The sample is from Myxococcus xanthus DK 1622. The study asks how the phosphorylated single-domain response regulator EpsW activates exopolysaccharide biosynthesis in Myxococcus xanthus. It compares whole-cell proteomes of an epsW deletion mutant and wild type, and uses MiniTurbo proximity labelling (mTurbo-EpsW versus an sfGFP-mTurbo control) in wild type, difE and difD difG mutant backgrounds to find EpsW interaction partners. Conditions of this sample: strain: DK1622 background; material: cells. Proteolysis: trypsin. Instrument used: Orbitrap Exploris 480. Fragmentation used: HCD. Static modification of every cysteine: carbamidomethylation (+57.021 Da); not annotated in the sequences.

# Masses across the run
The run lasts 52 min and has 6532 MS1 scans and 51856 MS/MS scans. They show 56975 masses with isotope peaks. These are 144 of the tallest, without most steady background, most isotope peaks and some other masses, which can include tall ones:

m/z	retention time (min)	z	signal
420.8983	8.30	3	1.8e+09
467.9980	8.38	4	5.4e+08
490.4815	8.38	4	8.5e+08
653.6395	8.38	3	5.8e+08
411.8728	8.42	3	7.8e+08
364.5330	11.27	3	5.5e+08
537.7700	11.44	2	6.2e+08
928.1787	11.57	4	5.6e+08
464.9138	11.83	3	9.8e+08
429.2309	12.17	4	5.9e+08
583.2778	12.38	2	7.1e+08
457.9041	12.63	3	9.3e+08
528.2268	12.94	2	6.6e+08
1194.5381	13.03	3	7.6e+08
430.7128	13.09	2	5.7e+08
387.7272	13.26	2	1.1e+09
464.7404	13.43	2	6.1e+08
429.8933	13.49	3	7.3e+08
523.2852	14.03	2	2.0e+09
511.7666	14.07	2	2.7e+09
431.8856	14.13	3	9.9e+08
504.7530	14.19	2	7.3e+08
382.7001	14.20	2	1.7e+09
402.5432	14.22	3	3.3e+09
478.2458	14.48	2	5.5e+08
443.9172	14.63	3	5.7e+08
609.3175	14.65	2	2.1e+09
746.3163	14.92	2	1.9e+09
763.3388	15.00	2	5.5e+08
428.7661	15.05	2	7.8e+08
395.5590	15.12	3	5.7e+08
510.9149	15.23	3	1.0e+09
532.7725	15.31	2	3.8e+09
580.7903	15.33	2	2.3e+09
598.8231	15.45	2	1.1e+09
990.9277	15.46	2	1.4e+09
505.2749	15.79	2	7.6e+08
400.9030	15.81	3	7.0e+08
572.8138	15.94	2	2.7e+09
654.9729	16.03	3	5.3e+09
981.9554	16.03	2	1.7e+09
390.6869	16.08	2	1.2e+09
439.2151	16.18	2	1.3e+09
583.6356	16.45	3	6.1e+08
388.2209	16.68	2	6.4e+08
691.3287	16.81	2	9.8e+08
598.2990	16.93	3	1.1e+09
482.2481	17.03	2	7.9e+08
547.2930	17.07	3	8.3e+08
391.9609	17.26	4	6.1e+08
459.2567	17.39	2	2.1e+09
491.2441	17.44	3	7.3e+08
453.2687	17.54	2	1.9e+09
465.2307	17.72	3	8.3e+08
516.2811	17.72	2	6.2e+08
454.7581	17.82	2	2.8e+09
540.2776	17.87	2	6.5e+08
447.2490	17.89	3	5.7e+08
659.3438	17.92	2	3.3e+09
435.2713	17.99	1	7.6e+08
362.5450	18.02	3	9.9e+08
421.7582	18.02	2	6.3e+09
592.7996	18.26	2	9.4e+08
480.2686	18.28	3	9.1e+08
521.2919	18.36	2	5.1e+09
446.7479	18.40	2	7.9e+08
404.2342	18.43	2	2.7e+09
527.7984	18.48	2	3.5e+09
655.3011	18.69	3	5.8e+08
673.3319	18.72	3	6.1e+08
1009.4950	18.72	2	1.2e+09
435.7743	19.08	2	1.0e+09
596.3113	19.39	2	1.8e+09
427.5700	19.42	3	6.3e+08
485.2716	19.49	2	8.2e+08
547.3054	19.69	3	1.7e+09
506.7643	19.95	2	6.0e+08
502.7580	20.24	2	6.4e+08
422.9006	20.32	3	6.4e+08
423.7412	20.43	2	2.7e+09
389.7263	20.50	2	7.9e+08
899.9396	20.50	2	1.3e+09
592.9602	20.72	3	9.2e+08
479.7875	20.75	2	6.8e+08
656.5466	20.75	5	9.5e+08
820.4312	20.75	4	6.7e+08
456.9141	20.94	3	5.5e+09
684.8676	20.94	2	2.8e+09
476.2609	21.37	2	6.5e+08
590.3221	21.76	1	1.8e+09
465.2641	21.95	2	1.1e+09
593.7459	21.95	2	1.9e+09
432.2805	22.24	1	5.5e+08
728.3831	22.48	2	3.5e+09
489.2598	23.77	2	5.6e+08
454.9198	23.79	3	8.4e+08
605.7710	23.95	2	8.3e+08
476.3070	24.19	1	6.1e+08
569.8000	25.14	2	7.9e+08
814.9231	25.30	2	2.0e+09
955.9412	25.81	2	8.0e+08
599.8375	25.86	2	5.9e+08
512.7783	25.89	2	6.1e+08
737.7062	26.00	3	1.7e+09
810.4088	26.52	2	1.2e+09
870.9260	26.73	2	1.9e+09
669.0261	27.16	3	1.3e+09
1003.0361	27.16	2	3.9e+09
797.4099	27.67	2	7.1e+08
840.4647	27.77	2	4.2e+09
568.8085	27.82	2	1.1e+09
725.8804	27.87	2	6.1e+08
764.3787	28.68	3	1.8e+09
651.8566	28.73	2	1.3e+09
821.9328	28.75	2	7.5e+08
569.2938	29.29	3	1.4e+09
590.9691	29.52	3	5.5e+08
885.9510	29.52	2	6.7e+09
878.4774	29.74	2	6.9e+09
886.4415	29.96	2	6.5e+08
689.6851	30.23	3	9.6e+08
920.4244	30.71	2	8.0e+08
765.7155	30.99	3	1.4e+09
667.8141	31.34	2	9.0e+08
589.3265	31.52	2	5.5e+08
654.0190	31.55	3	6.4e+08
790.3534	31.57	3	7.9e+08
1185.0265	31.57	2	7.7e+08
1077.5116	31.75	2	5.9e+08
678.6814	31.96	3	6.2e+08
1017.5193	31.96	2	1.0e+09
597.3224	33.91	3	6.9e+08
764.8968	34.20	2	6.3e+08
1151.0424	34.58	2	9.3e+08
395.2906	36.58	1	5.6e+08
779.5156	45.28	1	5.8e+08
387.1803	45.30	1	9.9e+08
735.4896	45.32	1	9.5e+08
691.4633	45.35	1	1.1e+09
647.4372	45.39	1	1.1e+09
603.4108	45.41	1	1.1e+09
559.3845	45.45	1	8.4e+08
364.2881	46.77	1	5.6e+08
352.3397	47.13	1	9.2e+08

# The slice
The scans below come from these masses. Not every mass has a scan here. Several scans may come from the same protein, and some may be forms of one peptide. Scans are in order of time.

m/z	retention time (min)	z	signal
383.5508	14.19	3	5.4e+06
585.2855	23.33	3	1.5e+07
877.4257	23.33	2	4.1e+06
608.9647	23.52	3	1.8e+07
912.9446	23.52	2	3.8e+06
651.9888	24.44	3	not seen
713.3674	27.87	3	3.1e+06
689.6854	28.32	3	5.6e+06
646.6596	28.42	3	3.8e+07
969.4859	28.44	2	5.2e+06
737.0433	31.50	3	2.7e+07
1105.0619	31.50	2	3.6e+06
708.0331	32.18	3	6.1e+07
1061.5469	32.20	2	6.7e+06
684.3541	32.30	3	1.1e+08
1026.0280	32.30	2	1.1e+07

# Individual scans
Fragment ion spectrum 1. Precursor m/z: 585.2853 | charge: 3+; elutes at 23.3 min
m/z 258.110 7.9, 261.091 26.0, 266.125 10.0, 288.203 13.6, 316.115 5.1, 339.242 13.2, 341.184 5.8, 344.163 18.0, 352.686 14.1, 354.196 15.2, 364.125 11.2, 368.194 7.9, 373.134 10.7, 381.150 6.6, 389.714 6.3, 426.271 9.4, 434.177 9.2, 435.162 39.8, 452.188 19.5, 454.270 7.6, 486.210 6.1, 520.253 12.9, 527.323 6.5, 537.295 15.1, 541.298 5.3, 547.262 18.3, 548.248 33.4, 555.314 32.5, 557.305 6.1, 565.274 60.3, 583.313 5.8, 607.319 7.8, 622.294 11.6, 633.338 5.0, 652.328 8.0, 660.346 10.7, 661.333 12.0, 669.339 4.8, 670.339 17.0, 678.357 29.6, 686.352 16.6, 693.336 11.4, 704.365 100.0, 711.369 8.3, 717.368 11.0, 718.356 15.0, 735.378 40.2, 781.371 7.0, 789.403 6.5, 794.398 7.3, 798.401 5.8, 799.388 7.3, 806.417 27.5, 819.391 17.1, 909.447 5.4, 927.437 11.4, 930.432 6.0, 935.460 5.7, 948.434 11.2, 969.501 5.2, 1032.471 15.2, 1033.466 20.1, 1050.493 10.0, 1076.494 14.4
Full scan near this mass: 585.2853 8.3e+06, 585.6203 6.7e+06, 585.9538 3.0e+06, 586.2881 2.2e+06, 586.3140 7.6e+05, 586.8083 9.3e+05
Annotated peaks:
258.110,internal-GAE
261.091,y(2)-H2O+
266.125,b(2)+
316.115,internal-AED
339.242,internal-PKL
341.184,internal-DPK
352.686,y(6)++
364.125,b(3)-NH3+
368.194,b(7)++
373.134,internal-GAED
381.150,b(3)+
426.271,internal-PKLS
434.177,b(4)-H2O+
435.162,b(4)-NH3+
452.188,b(4)+
547.262,b(5)-H2O+
548.248,b(5)-NH3+
555.314,internal-PKLSE
565.274,b(5)+
607.319,y(5)+
660.346,b(6)-H2O+
661.333,b(6)-NH3+
678.357,b(6)+
686.352,y(6)-H2O+
704.365,y(6)+
717.368,b(7)-H2O+
718.356,b(7)-NH3+
735.378,b(7)+
806.417,b(8)+
819.391,y(7)+
930.432,y(8)-H2O+
935.460,b(9)+
948.434,y(8)+
1032.471,b(10)-H2O+
1033.466,b(10)-NH3+
1050.493,b(10)+
1076.494,y(10)+
Call: QHDALLGAEDPKLSEM
Certainty: 0.99

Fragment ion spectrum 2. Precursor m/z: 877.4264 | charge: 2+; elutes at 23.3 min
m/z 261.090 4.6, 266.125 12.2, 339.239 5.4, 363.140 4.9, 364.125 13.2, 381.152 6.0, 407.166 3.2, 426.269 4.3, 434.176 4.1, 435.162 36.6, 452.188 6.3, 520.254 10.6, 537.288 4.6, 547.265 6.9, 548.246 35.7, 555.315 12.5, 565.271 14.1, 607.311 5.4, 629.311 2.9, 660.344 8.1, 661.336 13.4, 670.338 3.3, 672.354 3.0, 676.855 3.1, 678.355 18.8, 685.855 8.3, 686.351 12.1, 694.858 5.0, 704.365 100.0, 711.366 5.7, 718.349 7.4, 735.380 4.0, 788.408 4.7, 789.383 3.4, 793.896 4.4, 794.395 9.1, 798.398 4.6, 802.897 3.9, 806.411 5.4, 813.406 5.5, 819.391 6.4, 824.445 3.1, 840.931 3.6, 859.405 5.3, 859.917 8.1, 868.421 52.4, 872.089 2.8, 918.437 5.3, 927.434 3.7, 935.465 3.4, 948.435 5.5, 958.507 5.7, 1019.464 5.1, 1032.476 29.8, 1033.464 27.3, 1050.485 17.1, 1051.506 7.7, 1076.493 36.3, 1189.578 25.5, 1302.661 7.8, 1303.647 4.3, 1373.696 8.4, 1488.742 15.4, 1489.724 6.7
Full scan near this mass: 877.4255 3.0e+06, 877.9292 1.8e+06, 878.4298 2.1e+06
The same neutral mass as scan 1, in a different charge state and at about the same time. The peaks in common include that scan's b(8)+, b(9)+, b(10)+, y(5)+, y(6)+, y(7)+, y(8)+ and y(10)+.
Annotated peaks:
261.090,y(2)-H2O+
266.125,b(2)+
339.239,internal-PKL
363.140,b(3)-H2O+
364.125,b(3)-NH3+
381.152,b(3)+
426.269,internal-PKLS
434.176,b(4)-H2O+
435.162,b(4)-NH3+
452.188,b(4)+
547.265,b(5)-H2O+
548.246,b(5)-NH3+
555.315,internal-PKLSE
565.271,b(5)+
607.311,y(5)+
629.311,b(12)-H2O++
660.344,b(6)-H2O+
661.336,b(6)-NH3+
678.355,b(6)+
685.855,b(13)-H2O++
686.351,y(6)-H2O+
694.858,b(13)++
704.365,y(6)+
718.349,b(7)-NH3+
735.380,b(7)+
788.408,b(8)-H2O+
789.383,b(8)-NH3+
793.896,b(15)-H2O++
794.395,b(15)-NH3++
802.897,b(15)++
806.411,b(8)+
813.406,y(15)++
819.391,y(7)+
868.421,prec-H2O++
918.437,b(9)-NH3+
935.465,b(9)+
948.435,y(8)+
1019.464,y(9)+
1032.476,b(10)-H2O+
1033.464,b(10)-NH3+
1050.485,b(10)+
1076.493,y(10)+
1189.578,y(11)+
1302.661,y(12)+
1373.696,y(13)+
1488.742,y(14)+
Call: QHDALLGAEDPKLSEM
Certainty: 0.99

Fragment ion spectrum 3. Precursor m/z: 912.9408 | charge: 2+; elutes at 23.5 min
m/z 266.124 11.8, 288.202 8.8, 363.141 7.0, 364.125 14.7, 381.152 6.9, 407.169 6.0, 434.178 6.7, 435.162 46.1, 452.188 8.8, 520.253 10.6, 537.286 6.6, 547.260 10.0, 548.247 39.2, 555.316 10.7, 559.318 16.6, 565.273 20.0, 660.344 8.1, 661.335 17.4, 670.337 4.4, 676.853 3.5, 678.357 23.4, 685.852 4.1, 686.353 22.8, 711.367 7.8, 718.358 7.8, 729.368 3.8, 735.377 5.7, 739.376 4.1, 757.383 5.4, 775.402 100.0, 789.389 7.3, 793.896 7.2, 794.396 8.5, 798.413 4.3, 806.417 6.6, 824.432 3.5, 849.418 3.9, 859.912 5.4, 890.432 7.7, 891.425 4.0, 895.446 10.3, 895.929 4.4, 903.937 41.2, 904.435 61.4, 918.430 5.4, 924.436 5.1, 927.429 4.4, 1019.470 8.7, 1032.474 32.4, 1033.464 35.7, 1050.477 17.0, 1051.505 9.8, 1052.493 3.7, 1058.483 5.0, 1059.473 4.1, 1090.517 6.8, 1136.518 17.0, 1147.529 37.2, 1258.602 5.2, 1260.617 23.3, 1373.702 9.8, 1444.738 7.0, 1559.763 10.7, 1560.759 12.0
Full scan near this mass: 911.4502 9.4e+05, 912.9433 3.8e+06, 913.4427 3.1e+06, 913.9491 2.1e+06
Relative to scan 2, this peptide measures about 71.03 Da heavier. Shared peaks include that scan's b(2)+, b(3)+, b(4)+, b(5)+, b(6)+, b(7)+, b(8)+ and b(10)+. Shifted by that mass: that scan's y(6)+ to 775.402 (y(7)+ here), y(7)+ to 890.432 (y(8)+ here), y(8)+ to 1019.470 (y(9)+ here), y(11)+ to 1260.617 (y(12)+ here), y(12)+ to 1373.702 (y(13)+ here).
Annotated peaks:
266.124,b(2)+
363.141,b(3)-H2O+
364.125,b(3)-NH3+
381.152,b(3)+
434.178,b(4)-H2O+
435.162,b(4)-NH3+
452.188,b(4)+
547.260,b(5)-H2O+
548.247,b(5)-NH3+
555.316,internal-PKLSE
565.273,b(5)+
660.344,b(6)-H2O+
661.335,b(6)-NH3+
678.357,b(6)+
685.852,b(13)-H2O++
686.353,b(13)-NH3++
718.358,b(7)-NH3+
729.368,b(14)-H2O++
735.377,b(7)+
757.383,y(7)-H2O+
775.402,y(7)+
789.389,b(8)-NH3+
793.896,b(15)-H2O++
794.396,b(15)-NH3++
806.417,b(8)+
859.912,b(16)-NH3++
890.432,y(8)+
903.937,prec-H2O++
904.435,prec-NH3++
918.430,b(9)-NH3+
1019.470,y(9)+
1032.474,b(10)-H2O+
1033.464,b(10)-NH3+
1050.477,b(10)+
1090.517,y(10)+
1147.529,b(11)+
1258.602,b(12)-NH3+
1260.617,y(12)+
1373.702,y(13)+
1444.738,y(14)+
1559.763,y(15)+
1560.759,y(15)+ isotope
Call: QHDALLGAEDPKLSEMA
Certainty: 0.99

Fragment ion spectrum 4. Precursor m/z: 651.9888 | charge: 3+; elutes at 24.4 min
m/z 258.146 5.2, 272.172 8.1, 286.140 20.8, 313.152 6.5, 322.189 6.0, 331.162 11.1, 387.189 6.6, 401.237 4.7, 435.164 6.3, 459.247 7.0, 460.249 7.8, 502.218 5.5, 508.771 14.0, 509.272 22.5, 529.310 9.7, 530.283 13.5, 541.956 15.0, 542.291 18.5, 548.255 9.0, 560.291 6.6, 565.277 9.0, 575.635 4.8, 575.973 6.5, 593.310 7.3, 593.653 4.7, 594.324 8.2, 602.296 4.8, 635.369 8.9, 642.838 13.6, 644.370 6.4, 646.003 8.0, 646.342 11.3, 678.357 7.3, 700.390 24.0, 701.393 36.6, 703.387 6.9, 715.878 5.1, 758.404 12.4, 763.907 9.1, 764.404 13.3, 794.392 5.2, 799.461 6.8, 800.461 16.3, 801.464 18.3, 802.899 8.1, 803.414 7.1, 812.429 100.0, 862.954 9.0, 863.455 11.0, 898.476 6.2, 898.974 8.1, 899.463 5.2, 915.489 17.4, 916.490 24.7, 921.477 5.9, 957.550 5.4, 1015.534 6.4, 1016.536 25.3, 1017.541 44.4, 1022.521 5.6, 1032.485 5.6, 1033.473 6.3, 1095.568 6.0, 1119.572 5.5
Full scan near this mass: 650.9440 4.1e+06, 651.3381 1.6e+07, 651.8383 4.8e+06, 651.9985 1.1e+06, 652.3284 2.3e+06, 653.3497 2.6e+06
Annotated peaks:
435.164,b(4)-NH3+
548.255,b(5)-NH3+
565.277,b(5)+
678.357,b(6)+
794.392,b(15)-NH3++
802.899,b(15)++
1032.485,b(10)-H2O+
1033.473,b(10)-NH3+
Call: QHDALLGAEDPKLSEM(+15.99)AL
Certainty: 0.45

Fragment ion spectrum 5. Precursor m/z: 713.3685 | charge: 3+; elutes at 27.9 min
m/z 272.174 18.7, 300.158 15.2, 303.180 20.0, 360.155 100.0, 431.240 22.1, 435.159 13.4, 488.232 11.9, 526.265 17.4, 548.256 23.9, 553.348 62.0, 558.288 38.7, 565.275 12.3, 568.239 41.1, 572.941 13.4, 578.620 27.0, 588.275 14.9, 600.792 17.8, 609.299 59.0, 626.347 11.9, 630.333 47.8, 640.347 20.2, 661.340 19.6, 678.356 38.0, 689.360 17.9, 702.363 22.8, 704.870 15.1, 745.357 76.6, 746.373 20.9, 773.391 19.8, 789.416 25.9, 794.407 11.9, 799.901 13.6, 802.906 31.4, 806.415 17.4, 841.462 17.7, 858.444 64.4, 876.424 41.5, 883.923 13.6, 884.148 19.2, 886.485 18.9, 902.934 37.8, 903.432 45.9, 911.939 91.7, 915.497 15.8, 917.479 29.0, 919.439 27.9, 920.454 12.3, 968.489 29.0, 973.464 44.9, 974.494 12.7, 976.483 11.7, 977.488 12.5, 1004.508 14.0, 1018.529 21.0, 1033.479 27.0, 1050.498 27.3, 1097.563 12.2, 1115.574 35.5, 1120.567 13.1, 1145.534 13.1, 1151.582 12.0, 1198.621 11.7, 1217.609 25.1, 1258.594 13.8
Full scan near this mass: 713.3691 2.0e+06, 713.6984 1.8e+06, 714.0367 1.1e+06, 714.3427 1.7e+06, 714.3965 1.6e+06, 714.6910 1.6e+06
Compared with scan 3, the neutral mass is about 313.22 Da heavier. Recurring here: that scan's b(5)+, b(6)+, b(8)+ and b(10)+.
Annotated peaks:
300.158,internal-DAL
435.159,b(4)-NH3+
548.256,b(5)-NH3+
565.275,b(5)+
661.340,b(6)-NH3+
678.356,b(6)+
702.363,y(13)++
802.906,b(15)++
806.415,b(8)+
876.424,b(16)++
902.934,b(17)-H2O++
903.432,b(17)-NH3++
911.939,b(17)++
968.489,b(18)++
1033.479,b(10)-NH3+
1050.498,b(10)+
1258.594,b(12)-NH3+
Call: QHDALLGAEDPKLSEM(+15.99)ALLA
Certainty: 0.90

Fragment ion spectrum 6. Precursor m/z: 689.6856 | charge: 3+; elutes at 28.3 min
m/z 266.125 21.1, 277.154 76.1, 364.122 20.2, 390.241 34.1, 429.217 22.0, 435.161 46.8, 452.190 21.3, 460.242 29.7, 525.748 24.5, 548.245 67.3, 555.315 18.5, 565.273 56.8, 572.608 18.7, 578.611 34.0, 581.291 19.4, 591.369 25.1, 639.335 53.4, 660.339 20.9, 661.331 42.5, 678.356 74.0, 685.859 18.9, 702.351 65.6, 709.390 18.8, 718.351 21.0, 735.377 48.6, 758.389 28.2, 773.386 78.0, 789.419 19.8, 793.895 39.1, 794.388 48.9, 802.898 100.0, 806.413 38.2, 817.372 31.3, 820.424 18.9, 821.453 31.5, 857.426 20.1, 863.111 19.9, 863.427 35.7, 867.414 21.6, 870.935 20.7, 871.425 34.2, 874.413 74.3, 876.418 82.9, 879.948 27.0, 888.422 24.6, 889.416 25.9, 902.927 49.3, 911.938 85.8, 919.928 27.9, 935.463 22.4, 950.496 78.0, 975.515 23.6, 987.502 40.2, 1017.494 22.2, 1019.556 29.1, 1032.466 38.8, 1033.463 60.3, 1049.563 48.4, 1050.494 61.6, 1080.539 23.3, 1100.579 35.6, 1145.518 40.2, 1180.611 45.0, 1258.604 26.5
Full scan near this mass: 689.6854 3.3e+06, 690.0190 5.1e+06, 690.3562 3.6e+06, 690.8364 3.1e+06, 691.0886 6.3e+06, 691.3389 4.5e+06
Against scan 5, this peptide measures about 71.05 Da lighter. Shared peaks include scan 5's b(5)+, b(6)+, b(8)+, b(10)+, b(15)++, b(16)++ and b(17)++.
Annotated peaks:
266.125,b(2)+
364.122,b(3)-NH3+
435.161,b(4)-NH3+
452.190,b(4)+
525.748,b(10)++
548.245,b(5)-NH3+
555.315,internal-PKLSE
565.273,b(5)+
660.339,b(6)-H2O+
661.331,b(6)-NH3+
678.356,b(6)+
685.859,b(13)-H2O++
702.351,internal-PKLSEM(+15.99)
718.351,b(7)-NH3+
735.377,b(7)+
793.895,b(15)-H2O++
794.388,b(15)-NH3++
802.898,b(15)++
806.413,b(8)+
867.414,b(16)-H2O++
876.418,b(16)++
902.927,b(17)-H2O++
911.938,b(17)++
935.463,b(9)+
1032.466,b(10)-H2O+
1033.463,b(10)-NH3+
1050.494,b(10)+
1258.604,b(12)-NH3+
Call: QHDALLGAEDPKLSEM(+15.99)ALL
Certainty: 0.99

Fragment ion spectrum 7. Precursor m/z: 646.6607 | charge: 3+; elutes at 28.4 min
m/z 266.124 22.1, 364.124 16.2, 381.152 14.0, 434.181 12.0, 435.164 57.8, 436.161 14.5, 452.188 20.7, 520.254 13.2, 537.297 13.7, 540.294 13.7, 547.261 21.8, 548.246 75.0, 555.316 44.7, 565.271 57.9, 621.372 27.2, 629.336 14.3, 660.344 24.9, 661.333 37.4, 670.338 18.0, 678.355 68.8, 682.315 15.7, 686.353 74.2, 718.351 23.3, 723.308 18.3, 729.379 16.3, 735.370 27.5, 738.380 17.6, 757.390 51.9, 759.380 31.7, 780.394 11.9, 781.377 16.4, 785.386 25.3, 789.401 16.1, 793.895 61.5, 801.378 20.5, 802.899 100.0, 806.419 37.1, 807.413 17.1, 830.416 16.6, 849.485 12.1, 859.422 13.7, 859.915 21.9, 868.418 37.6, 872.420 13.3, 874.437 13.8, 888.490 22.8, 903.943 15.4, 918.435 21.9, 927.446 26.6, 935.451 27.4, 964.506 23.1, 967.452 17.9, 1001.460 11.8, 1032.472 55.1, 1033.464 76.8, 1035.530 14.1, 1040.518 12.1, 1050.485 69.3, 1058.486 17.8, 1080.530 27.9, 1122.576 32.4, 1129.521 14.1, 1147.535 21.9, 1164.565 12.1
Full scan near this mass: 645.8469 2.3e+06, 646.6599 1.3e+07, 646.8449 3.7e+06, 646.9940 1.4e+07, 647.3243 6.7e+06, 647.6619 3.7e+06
Against scan 3, this peptide measures about 113.09 Da heavier. Shared peaks include scan 3's b(3)+, b(4)+, b(5)+, b(6)+, b(7)+, b(8)+, b(10)+ and b(11)+. Moved by the same mass: that scan's y(7)+ to 888.490 (y(8)+ here).
Annotated peaks:
266.124,b(2)+
364.124,b(3)-NH3+
381.152,b(3)+
434.181,b(4)-H2O+
435.164,b(4)-NH3+
452.188,b(4)+
547.261,b(5)-H2O+
548.246,b(5)-NH3+
555.316,internal-PKLSE
565.271,b(5)+
660.344,b(6)-H2O+
661.333,b(6)-NH3+
678.355,b(6)+
686.353,b(13)-NH3++
718.351,b(7)-NH3+
729.379,b(14)-H2O++
735.370,b(7)+
738.380,b(14)++
793.895,b(15)-H2O++
802.899,b(15)++
806.419,b(8)+
859.422,b(16)-H2O++
859.915,b(16)-NH3++
868.418,b(16)++
888.490,y(8)+
903.943,b(17)++
918.435,b(9)-NH3+
935.451,b(9)+
1032.472,b(10)-H2O+
1033.464,b(10)-NH3+
1050.485,b(10)+
1129.521,b(11)-H2O+
1147.535,b(11)+
Call: QHDALLGAEDPKLSEMAL
Certainty: 0.99

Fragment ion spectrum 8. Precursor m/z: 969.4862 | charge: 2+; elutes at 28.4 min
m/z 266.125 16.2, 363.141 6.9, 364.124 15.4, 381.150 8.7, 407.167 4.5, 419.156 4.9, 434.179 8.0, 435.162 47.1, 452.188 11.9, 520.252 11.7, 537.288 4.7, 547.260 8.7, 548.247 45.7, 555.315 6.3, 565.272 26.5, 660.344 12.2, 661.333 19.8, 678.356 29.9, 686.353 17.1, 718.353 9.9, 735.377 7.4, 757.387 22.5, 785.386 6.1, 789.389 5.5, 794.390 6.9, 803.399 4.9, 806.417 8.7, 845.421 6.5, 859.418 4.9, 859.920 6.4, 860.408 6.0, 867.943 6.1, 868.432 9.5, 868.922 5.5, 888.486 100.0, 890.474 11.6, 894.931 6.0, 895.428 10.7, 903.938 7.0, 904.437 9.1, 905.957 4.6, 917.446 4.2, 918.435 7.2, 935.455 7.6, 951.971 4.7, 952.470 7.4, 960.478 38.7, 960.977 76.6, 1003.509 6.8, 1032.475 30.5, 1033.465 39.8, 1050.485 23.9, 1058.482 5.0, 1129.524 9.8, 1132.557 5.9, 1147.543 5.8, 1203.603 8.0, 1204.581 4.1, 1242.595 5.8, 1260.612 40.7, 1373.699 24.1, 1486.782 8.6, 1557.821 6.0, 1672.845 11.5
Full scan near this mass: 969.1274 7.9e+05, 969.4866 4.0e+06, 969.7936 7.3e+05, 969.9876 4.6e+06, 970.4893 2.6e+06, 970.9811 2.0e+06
Same neutral mass as scan 7, in a different charge state and at about the same time. The peaks in common include that scan's b(6)+, b(7)+, b(8)+, b(9)+, b(10)+, b(11)+, b(17)++ and y(8)+.
Annotated peaks:
266.125,b(2)+
363.141,b(3)-H2O+
364.124,b(3)-NH3+
381.150,b(3)+
419.156,internal-SEMA
434.179,b(4)-H2O+
435.162,b(4)-NH3+
452.188,b(4)+
547.260,b(5)-H2O+
548.247,b(5)-NH3+
555.315,internal-PKLSE
565.272,b(5)+
660.344,b(6)-H2O+
661.333,b(6)-NH3+
678.356,b(6)+
686.353,b(13)-NH3++
718.353,b(7)-NH3+
735.377,b(7)+
789.389,b(8)-NH3+
794.390,b(15)-NH3++
806.417,b(8)+
859.418,b(16)-H2O++
859.920,b(16)-H2O++ isotope
888.486,y(8)+
894.931,b(17)-H2O++
895.428,b(17)-NH3++
903.938,b(17)++
904.437,b(17)++ isotope
917.446,b(9)-H2O+
918.435,b(9)-NH3+
935.455,b(9)+
960.478,prec-H2O++
960.977,prec-NH3++
1003.509,y(9)+
1032.475,b(10)-H2O+
1033.465,b(10)-NH3+
1050.485,b(10)+
1129.524,b(11)-H2O+
1132.557,y(10)+
1147.543,b(11)+
1203.603,y(11)+
1242.595,y(12)-H2O+
1260.612,y(12)+
1373.699,y(13)+
1486.782,y(14)+
1557.821,y(15)+
1672.845,y(16)+
Call: QHDALLGAEDPKLSEMAL
Certainty: 0.99

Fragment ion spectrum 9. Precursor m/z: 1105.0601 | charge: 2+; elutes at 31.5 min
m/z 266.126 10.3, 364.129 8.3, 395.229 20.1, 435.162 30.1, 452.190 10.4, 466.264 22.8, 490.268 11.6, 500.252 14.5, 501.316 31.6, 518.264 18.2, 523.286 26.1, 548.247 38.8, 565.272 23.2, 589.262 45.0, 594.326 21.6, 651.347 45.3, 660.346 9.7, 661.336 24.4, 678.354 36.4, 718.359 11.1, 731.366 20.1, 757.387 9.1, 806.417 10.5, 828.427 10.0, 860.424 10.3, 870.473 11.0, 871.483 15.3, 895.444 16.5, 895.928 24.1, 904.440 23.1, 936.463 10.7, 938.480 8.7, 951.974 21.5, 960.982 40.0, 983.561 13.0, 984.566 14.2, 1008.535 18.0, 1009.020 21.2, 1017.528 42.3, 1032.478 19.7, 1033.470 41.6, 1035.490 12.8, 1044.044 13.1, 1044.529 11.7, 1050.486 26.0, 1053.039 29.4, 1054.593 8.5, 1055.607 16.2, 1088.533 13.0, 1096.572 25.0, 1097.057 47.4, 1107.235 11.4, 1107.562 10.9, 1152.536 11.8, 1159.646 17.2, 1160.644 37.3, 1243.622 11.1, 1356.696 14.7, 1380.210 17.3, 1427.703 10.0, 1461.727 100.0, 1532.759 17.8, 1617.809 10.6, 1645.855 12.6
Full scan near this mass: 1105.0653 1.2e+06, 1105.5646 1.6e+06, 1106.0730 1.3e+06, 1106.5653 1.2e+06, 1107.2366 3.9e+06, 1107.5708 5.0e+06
Relative to scan 7, this peptide measures about 271.15 Da heavier. Recurring here: scan 7's b(2)+, b(4)+, b(5)+, b(6)+, b(8)+ and b(10)+. Moved by the same mass: scan 7's y(8)+ to 1159.646 (y(11)+ here).
Annotated peaks:
266.126,b(2)+
364.129,b(3)-NH3+
435.162,b(4)-NH3+
452.190,b(4)+
523.286,y(10)-NH3++
548.247,b(5)-NH3+
565.272,b(5)+
660.346,b(6)-H2O+
661.336,b(6)-NH3+
678.354,b(6)+
718.359,b(7)-NH3+
757.387,y(15)-H2O++
806.417,b(8)+
870.473,y(17)-H2O++
951.974,b(18)-NH3++
1032.478,b(10)-H2O+
1033.470,b(10)-NH3+
1044.044,b(20)-NH3++
1050.486,b(10)+
1159.646,y(11)+
Call: QHDALLGAEDPKLSEMALLAS
Certainty: 0.90

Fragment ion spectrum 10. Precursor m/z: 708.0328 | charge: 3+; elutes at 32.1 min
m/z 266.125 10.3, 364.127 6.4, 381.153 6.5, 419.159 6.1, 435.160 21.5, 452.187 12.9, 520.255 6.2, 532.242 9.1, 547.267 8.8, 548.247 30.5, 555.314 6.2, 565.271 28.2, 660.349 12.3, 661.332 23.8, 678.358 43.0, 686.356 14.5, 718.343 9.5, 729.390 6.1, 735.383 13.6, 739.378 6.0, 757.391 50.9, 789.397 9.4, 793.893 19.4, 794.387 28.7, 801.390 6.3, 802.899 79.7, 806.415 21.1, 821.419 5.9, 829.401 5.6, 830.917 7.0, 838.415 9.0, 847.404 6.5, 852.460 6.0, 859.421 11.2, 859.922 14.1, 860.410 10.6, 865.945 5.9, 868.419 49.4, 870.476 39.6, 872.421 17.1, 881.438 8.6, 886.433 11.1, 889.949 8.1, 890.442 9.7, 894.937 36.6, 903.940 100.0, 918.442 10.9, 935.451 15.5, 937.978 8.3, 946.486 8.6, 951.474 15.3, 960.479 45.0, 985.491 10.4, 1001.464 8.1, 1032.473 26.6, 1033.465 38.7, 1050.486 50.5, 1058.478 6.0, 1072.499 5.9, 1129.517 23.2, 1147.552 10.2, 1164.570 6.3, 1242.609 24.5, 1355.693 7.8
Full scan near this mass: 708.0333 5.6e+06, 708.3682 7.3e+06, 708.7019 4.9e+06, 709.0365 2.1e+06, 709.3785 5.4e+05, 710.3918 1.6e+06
Against scan 5, the neutral mass is about 16.01 Da lighter. Shared peaks include that scan's b(5)+, b(6)+, b(8)+, b(10)+ and b(15)++. Moved by the same mass, divided by the ion's charge: scan 5's b(16)++ to 868.419, b(17)++ to 903.940, b(18)++ to 960.479.
Annotated peaks:
266.125,b(2)+
364.127,b(3)-NH3+
381.153,b(3)+
419.159,internal-SEMA
435.160,b(4)-NH3+
452.187,b(4)+
547.267,b(5)-H2O+
548.247,b(5)-NH3+
555.314,internal-PKLSE
565.271,b(5)+
660.349,b(6)-H2O+
661.332,b(6)-NH3+
678.358,b(6)+
686.356,b(13)-NH3++
735.383,b(7)+
789.397,b(8)-NH3+
793.893,b(15)-H2O++
794.387,b(15)-NH3++
802.899,b(15)++
806.415,b(8)+
859.421,b(16)-H2O++
859.922,b(16)-H2O++ isotope
868.419,b(16)++
894.937,b(17)-H2O++
903.940,b(17)++
935.451,b(9)+
951.474,b(18)-H2O++
960.479,b(18)++
1032.473,b(10)-H2O+
1033.465,b(10)-NH3+
1050.486,b(10)+
1129.517,b(11)-H2O+
Call: QHDALLGAEDPKLSEMALLA
Certainty: 0.99

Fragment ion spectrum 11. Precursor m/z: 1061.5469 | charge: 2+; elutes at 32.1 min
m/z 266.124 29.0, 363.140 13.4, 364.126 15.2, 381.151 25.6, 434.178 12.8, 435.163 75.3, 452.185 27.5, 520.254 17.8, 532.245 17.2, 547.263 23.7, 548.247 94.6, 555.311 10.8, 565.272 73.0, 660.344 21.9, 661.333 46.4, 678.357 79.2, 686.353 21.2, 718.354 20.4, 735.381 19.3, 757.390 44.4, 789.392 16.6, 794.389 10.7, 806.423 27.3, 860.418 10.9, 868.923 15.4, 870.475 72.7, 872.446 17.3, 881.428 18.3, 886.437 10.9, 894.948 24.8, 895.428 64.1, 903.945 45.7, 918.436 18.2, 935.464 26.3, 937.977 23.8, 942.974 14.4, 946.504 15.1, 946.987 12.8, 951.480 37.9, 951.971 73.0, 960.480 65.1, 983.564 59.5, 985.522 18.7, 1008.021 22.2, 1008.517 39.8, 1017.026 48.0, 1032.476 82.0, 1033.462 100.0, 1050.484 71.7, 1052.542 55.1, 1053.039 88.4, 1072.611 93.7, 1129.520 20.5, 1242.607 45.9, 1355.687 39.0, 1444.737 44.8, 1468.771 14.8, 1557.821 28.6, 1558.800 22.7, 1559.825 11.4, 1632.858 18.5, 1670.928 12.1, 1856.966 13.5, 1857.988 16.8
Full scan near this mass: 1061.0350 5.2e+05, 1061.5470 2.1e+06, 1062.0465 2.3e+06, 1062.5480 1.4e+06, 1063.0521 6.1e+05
Same neutral mass as scan 10, in a different charge state and at about the same time. The peaks in common include scan 10's b(5)+, b(6)+, b(7)+, b(8)+, b(9)+, b(10)+, b(17)++ and b(18)++.
Annotated peaks:
266.124,b(2)+
363.140,b(3)-H2O+
364.126,b(3)-NH3+
381.151,b(3)+
434.178,b(4)-H2O+
435.163,b(4)-NH3+
452.185,b(4)+
547.263,b(5)-H2O+
548.247,b(5)-NH3+
555.311,internal-PKLSE
565.272,b(5)+
660.344,b(6)-H2O+
661.333,b(6)-NH3+
678.357,b(6)+
686.353,b(13)-NH3++
718.354,b(7)-NH3+
735.381,b(7)+
789.392,b(8)-NH3+
794.389,b(15)-NH3++
806.423,b(8)+
894.948,b(17)-H2O++
895.428,b(17)-NH3++
903.945,b(17)++
918.436,b(9)-NH3+
935.464,b(9)+
951.480,b(18)-H2O++
951.971,b(18)-NH3++
960.480,b(18)++
1008.021,b(19)-H2O++
1008.517,b(19)-NH3++
1017.026,b(19)++
1032.476,b(10)-H2O+
1033.462,b(10)-NH3+
1050.484,b(10)+
1052.542,prec-H2O++
1053.039,prec-NH3++
1072.611,y(10)+
1129.520,b(11)-H2O+
1444.737,y(14)+
1557.821,y(15)+
1670.928,y(16)+
1856.966,y(18)+
Call: QHDALLGAEDPKLSEMALLA
Certainty: 0.99

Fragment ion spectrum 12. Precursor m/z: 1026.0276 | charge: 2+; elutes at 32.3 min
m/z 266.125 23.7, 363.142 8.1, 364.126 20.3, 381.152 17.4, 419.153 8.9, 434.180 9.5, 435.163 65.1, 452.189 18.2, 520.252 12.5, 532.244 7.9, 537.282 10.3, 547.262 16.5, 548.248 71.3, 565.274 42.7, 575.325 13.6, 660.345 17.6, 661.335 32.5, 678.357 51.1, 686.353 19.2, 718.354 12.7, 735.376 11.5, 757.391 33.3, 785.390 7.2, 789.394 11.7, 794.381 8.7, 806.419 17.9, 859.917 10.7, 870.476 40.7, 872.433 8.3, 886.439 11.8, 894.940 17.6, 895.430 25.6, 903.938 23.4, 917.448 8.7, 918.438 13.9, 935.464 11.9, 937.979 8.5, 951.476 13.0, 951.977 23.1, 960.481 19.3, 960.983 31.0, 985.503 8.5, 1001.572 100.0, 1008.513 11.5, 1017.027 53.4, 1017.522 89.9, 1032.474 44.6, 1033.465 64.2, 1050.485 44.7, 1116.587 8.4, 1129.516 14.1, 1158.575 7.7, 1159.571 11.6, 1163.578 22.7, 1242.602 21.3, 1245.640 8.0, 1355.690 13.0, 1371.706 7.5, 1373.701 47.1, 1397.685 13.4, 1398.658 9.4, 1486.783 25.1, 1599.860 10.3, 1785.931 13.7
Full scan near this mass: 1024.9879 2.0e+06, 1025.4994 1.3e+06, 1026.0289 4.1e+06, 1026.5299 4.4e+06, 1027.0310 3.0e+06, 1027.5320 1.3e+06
Against scan 6, the neutral mass is about 15.99 Da lighter. The peaks in common include scan 6's b(2)+, b(4)+, b(5)+, b(6)+, b(7)+, b(8)+, b(9)+ and b(10)+. Moved by the same mass, divided by the ion's charge: scan 6's b(17)++ to 903.938.
Annotated peaks:
266.125,b(2)+
363.142,b(3)-H2O+
364.126,b(3)-NH3+
381.152,b(3)+
434.180,b(4)-H2O+
435.163,b(4)-NH3+
452.189,b(4)+
537.282,a(5)+
547.262,b(5)-H2O+
548.248,b(5)-NH3+
565.274,b(5)+
660.345,b(6)-H2O+
661.335,b(6)-NH3+
678.357,b(6)+
686.353,b(13)-NH3++
718.354,b(7)-NH3+
735.376,b(7)+
789.394,b(8)-NH3+
794.381,b(15)-NH3++
806.419,b(8)+
894.940,b(17)-H2O++
895.430,b(17)-NH3++
903.938,b(17)++
917.448,b(9)-H2O+
918.438,b(9)-NH3+
935.464,b(9)+
951.476,b(18)-H2O++
951.977,b(18)-H2O++ isotope
960.481,b(18)++
960.983,b(18)++ isotope
1001.572,y(9)+
1017.027,prec-H2O++
1017.522,prec-NH3++
1032.474,b(10)-H2O+
1033.465,b(10)-NH3+
1050.485,b(10)+
1116.587,y(10)+
1245.640,y(11)+
1355.690,y(13)-H2O+
1373.701,y(13)+
1486.783,y(14)+
1599.860,y(15)+
1785.931,y(17)+
Call: QHDALLGAEDPKLSEMALL
Certainty: 0.99

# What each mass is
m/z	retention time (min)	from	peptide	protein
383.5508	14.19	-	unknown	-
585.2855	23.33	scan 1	QHDALLGAEDPKLSEM	pccA
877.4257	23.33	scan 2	QHDALLGAEDPKLSEM	pccA
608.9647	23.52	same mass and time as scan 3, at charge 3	QHDALLGAEDPKLSEMA	pccA
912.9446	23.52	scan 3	QHDALLGAEDPKLSEMA	pccA
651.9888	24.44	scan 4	QHDALLGAEDPKLSEM(+15.99)AL (only a guess)	pccA, if the peptide is right
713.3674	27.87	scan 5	QHDALLGAEDPKLSEM(+15.99)ALLA	pccA
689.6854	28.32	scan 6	QHDALLGAEDPKLSEM(+15.99)ALL	pccA
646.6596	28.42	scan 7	QHDALLGAEDPKLSEMAL	pccA
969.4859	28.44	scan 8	QHDALLGAEDPKLSEMAL	pccA
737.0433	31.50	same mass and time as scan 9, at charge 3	QHDALLGAEDPKLSEMALLAS	pccA
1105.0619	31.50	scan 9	QHDALLGAEDPKLSEMALLAS	pccA
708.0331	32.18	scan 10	QHDALLGAEDPKLSEMALLA	pccA
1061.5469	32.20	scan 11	QHDALLGAEDPKLSEMALLA	pccA
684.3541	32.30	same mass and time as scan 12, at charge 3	QHDALLGAEDPKLSEMALL	pccA
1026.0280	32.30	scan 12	QHDALLGAEDPKLSEMALL	pccA

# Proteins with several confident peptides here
- Scans 1, 2, 3, 5, 6, 7, 8, 9, 10, 11 and 12: 6 peptides of Propionyl-CoA carboxylase, alpha subunit (pccA, Q1DDA2). These scans cover residues 445-465 of its 505 residues. Scan 4 may belong here too.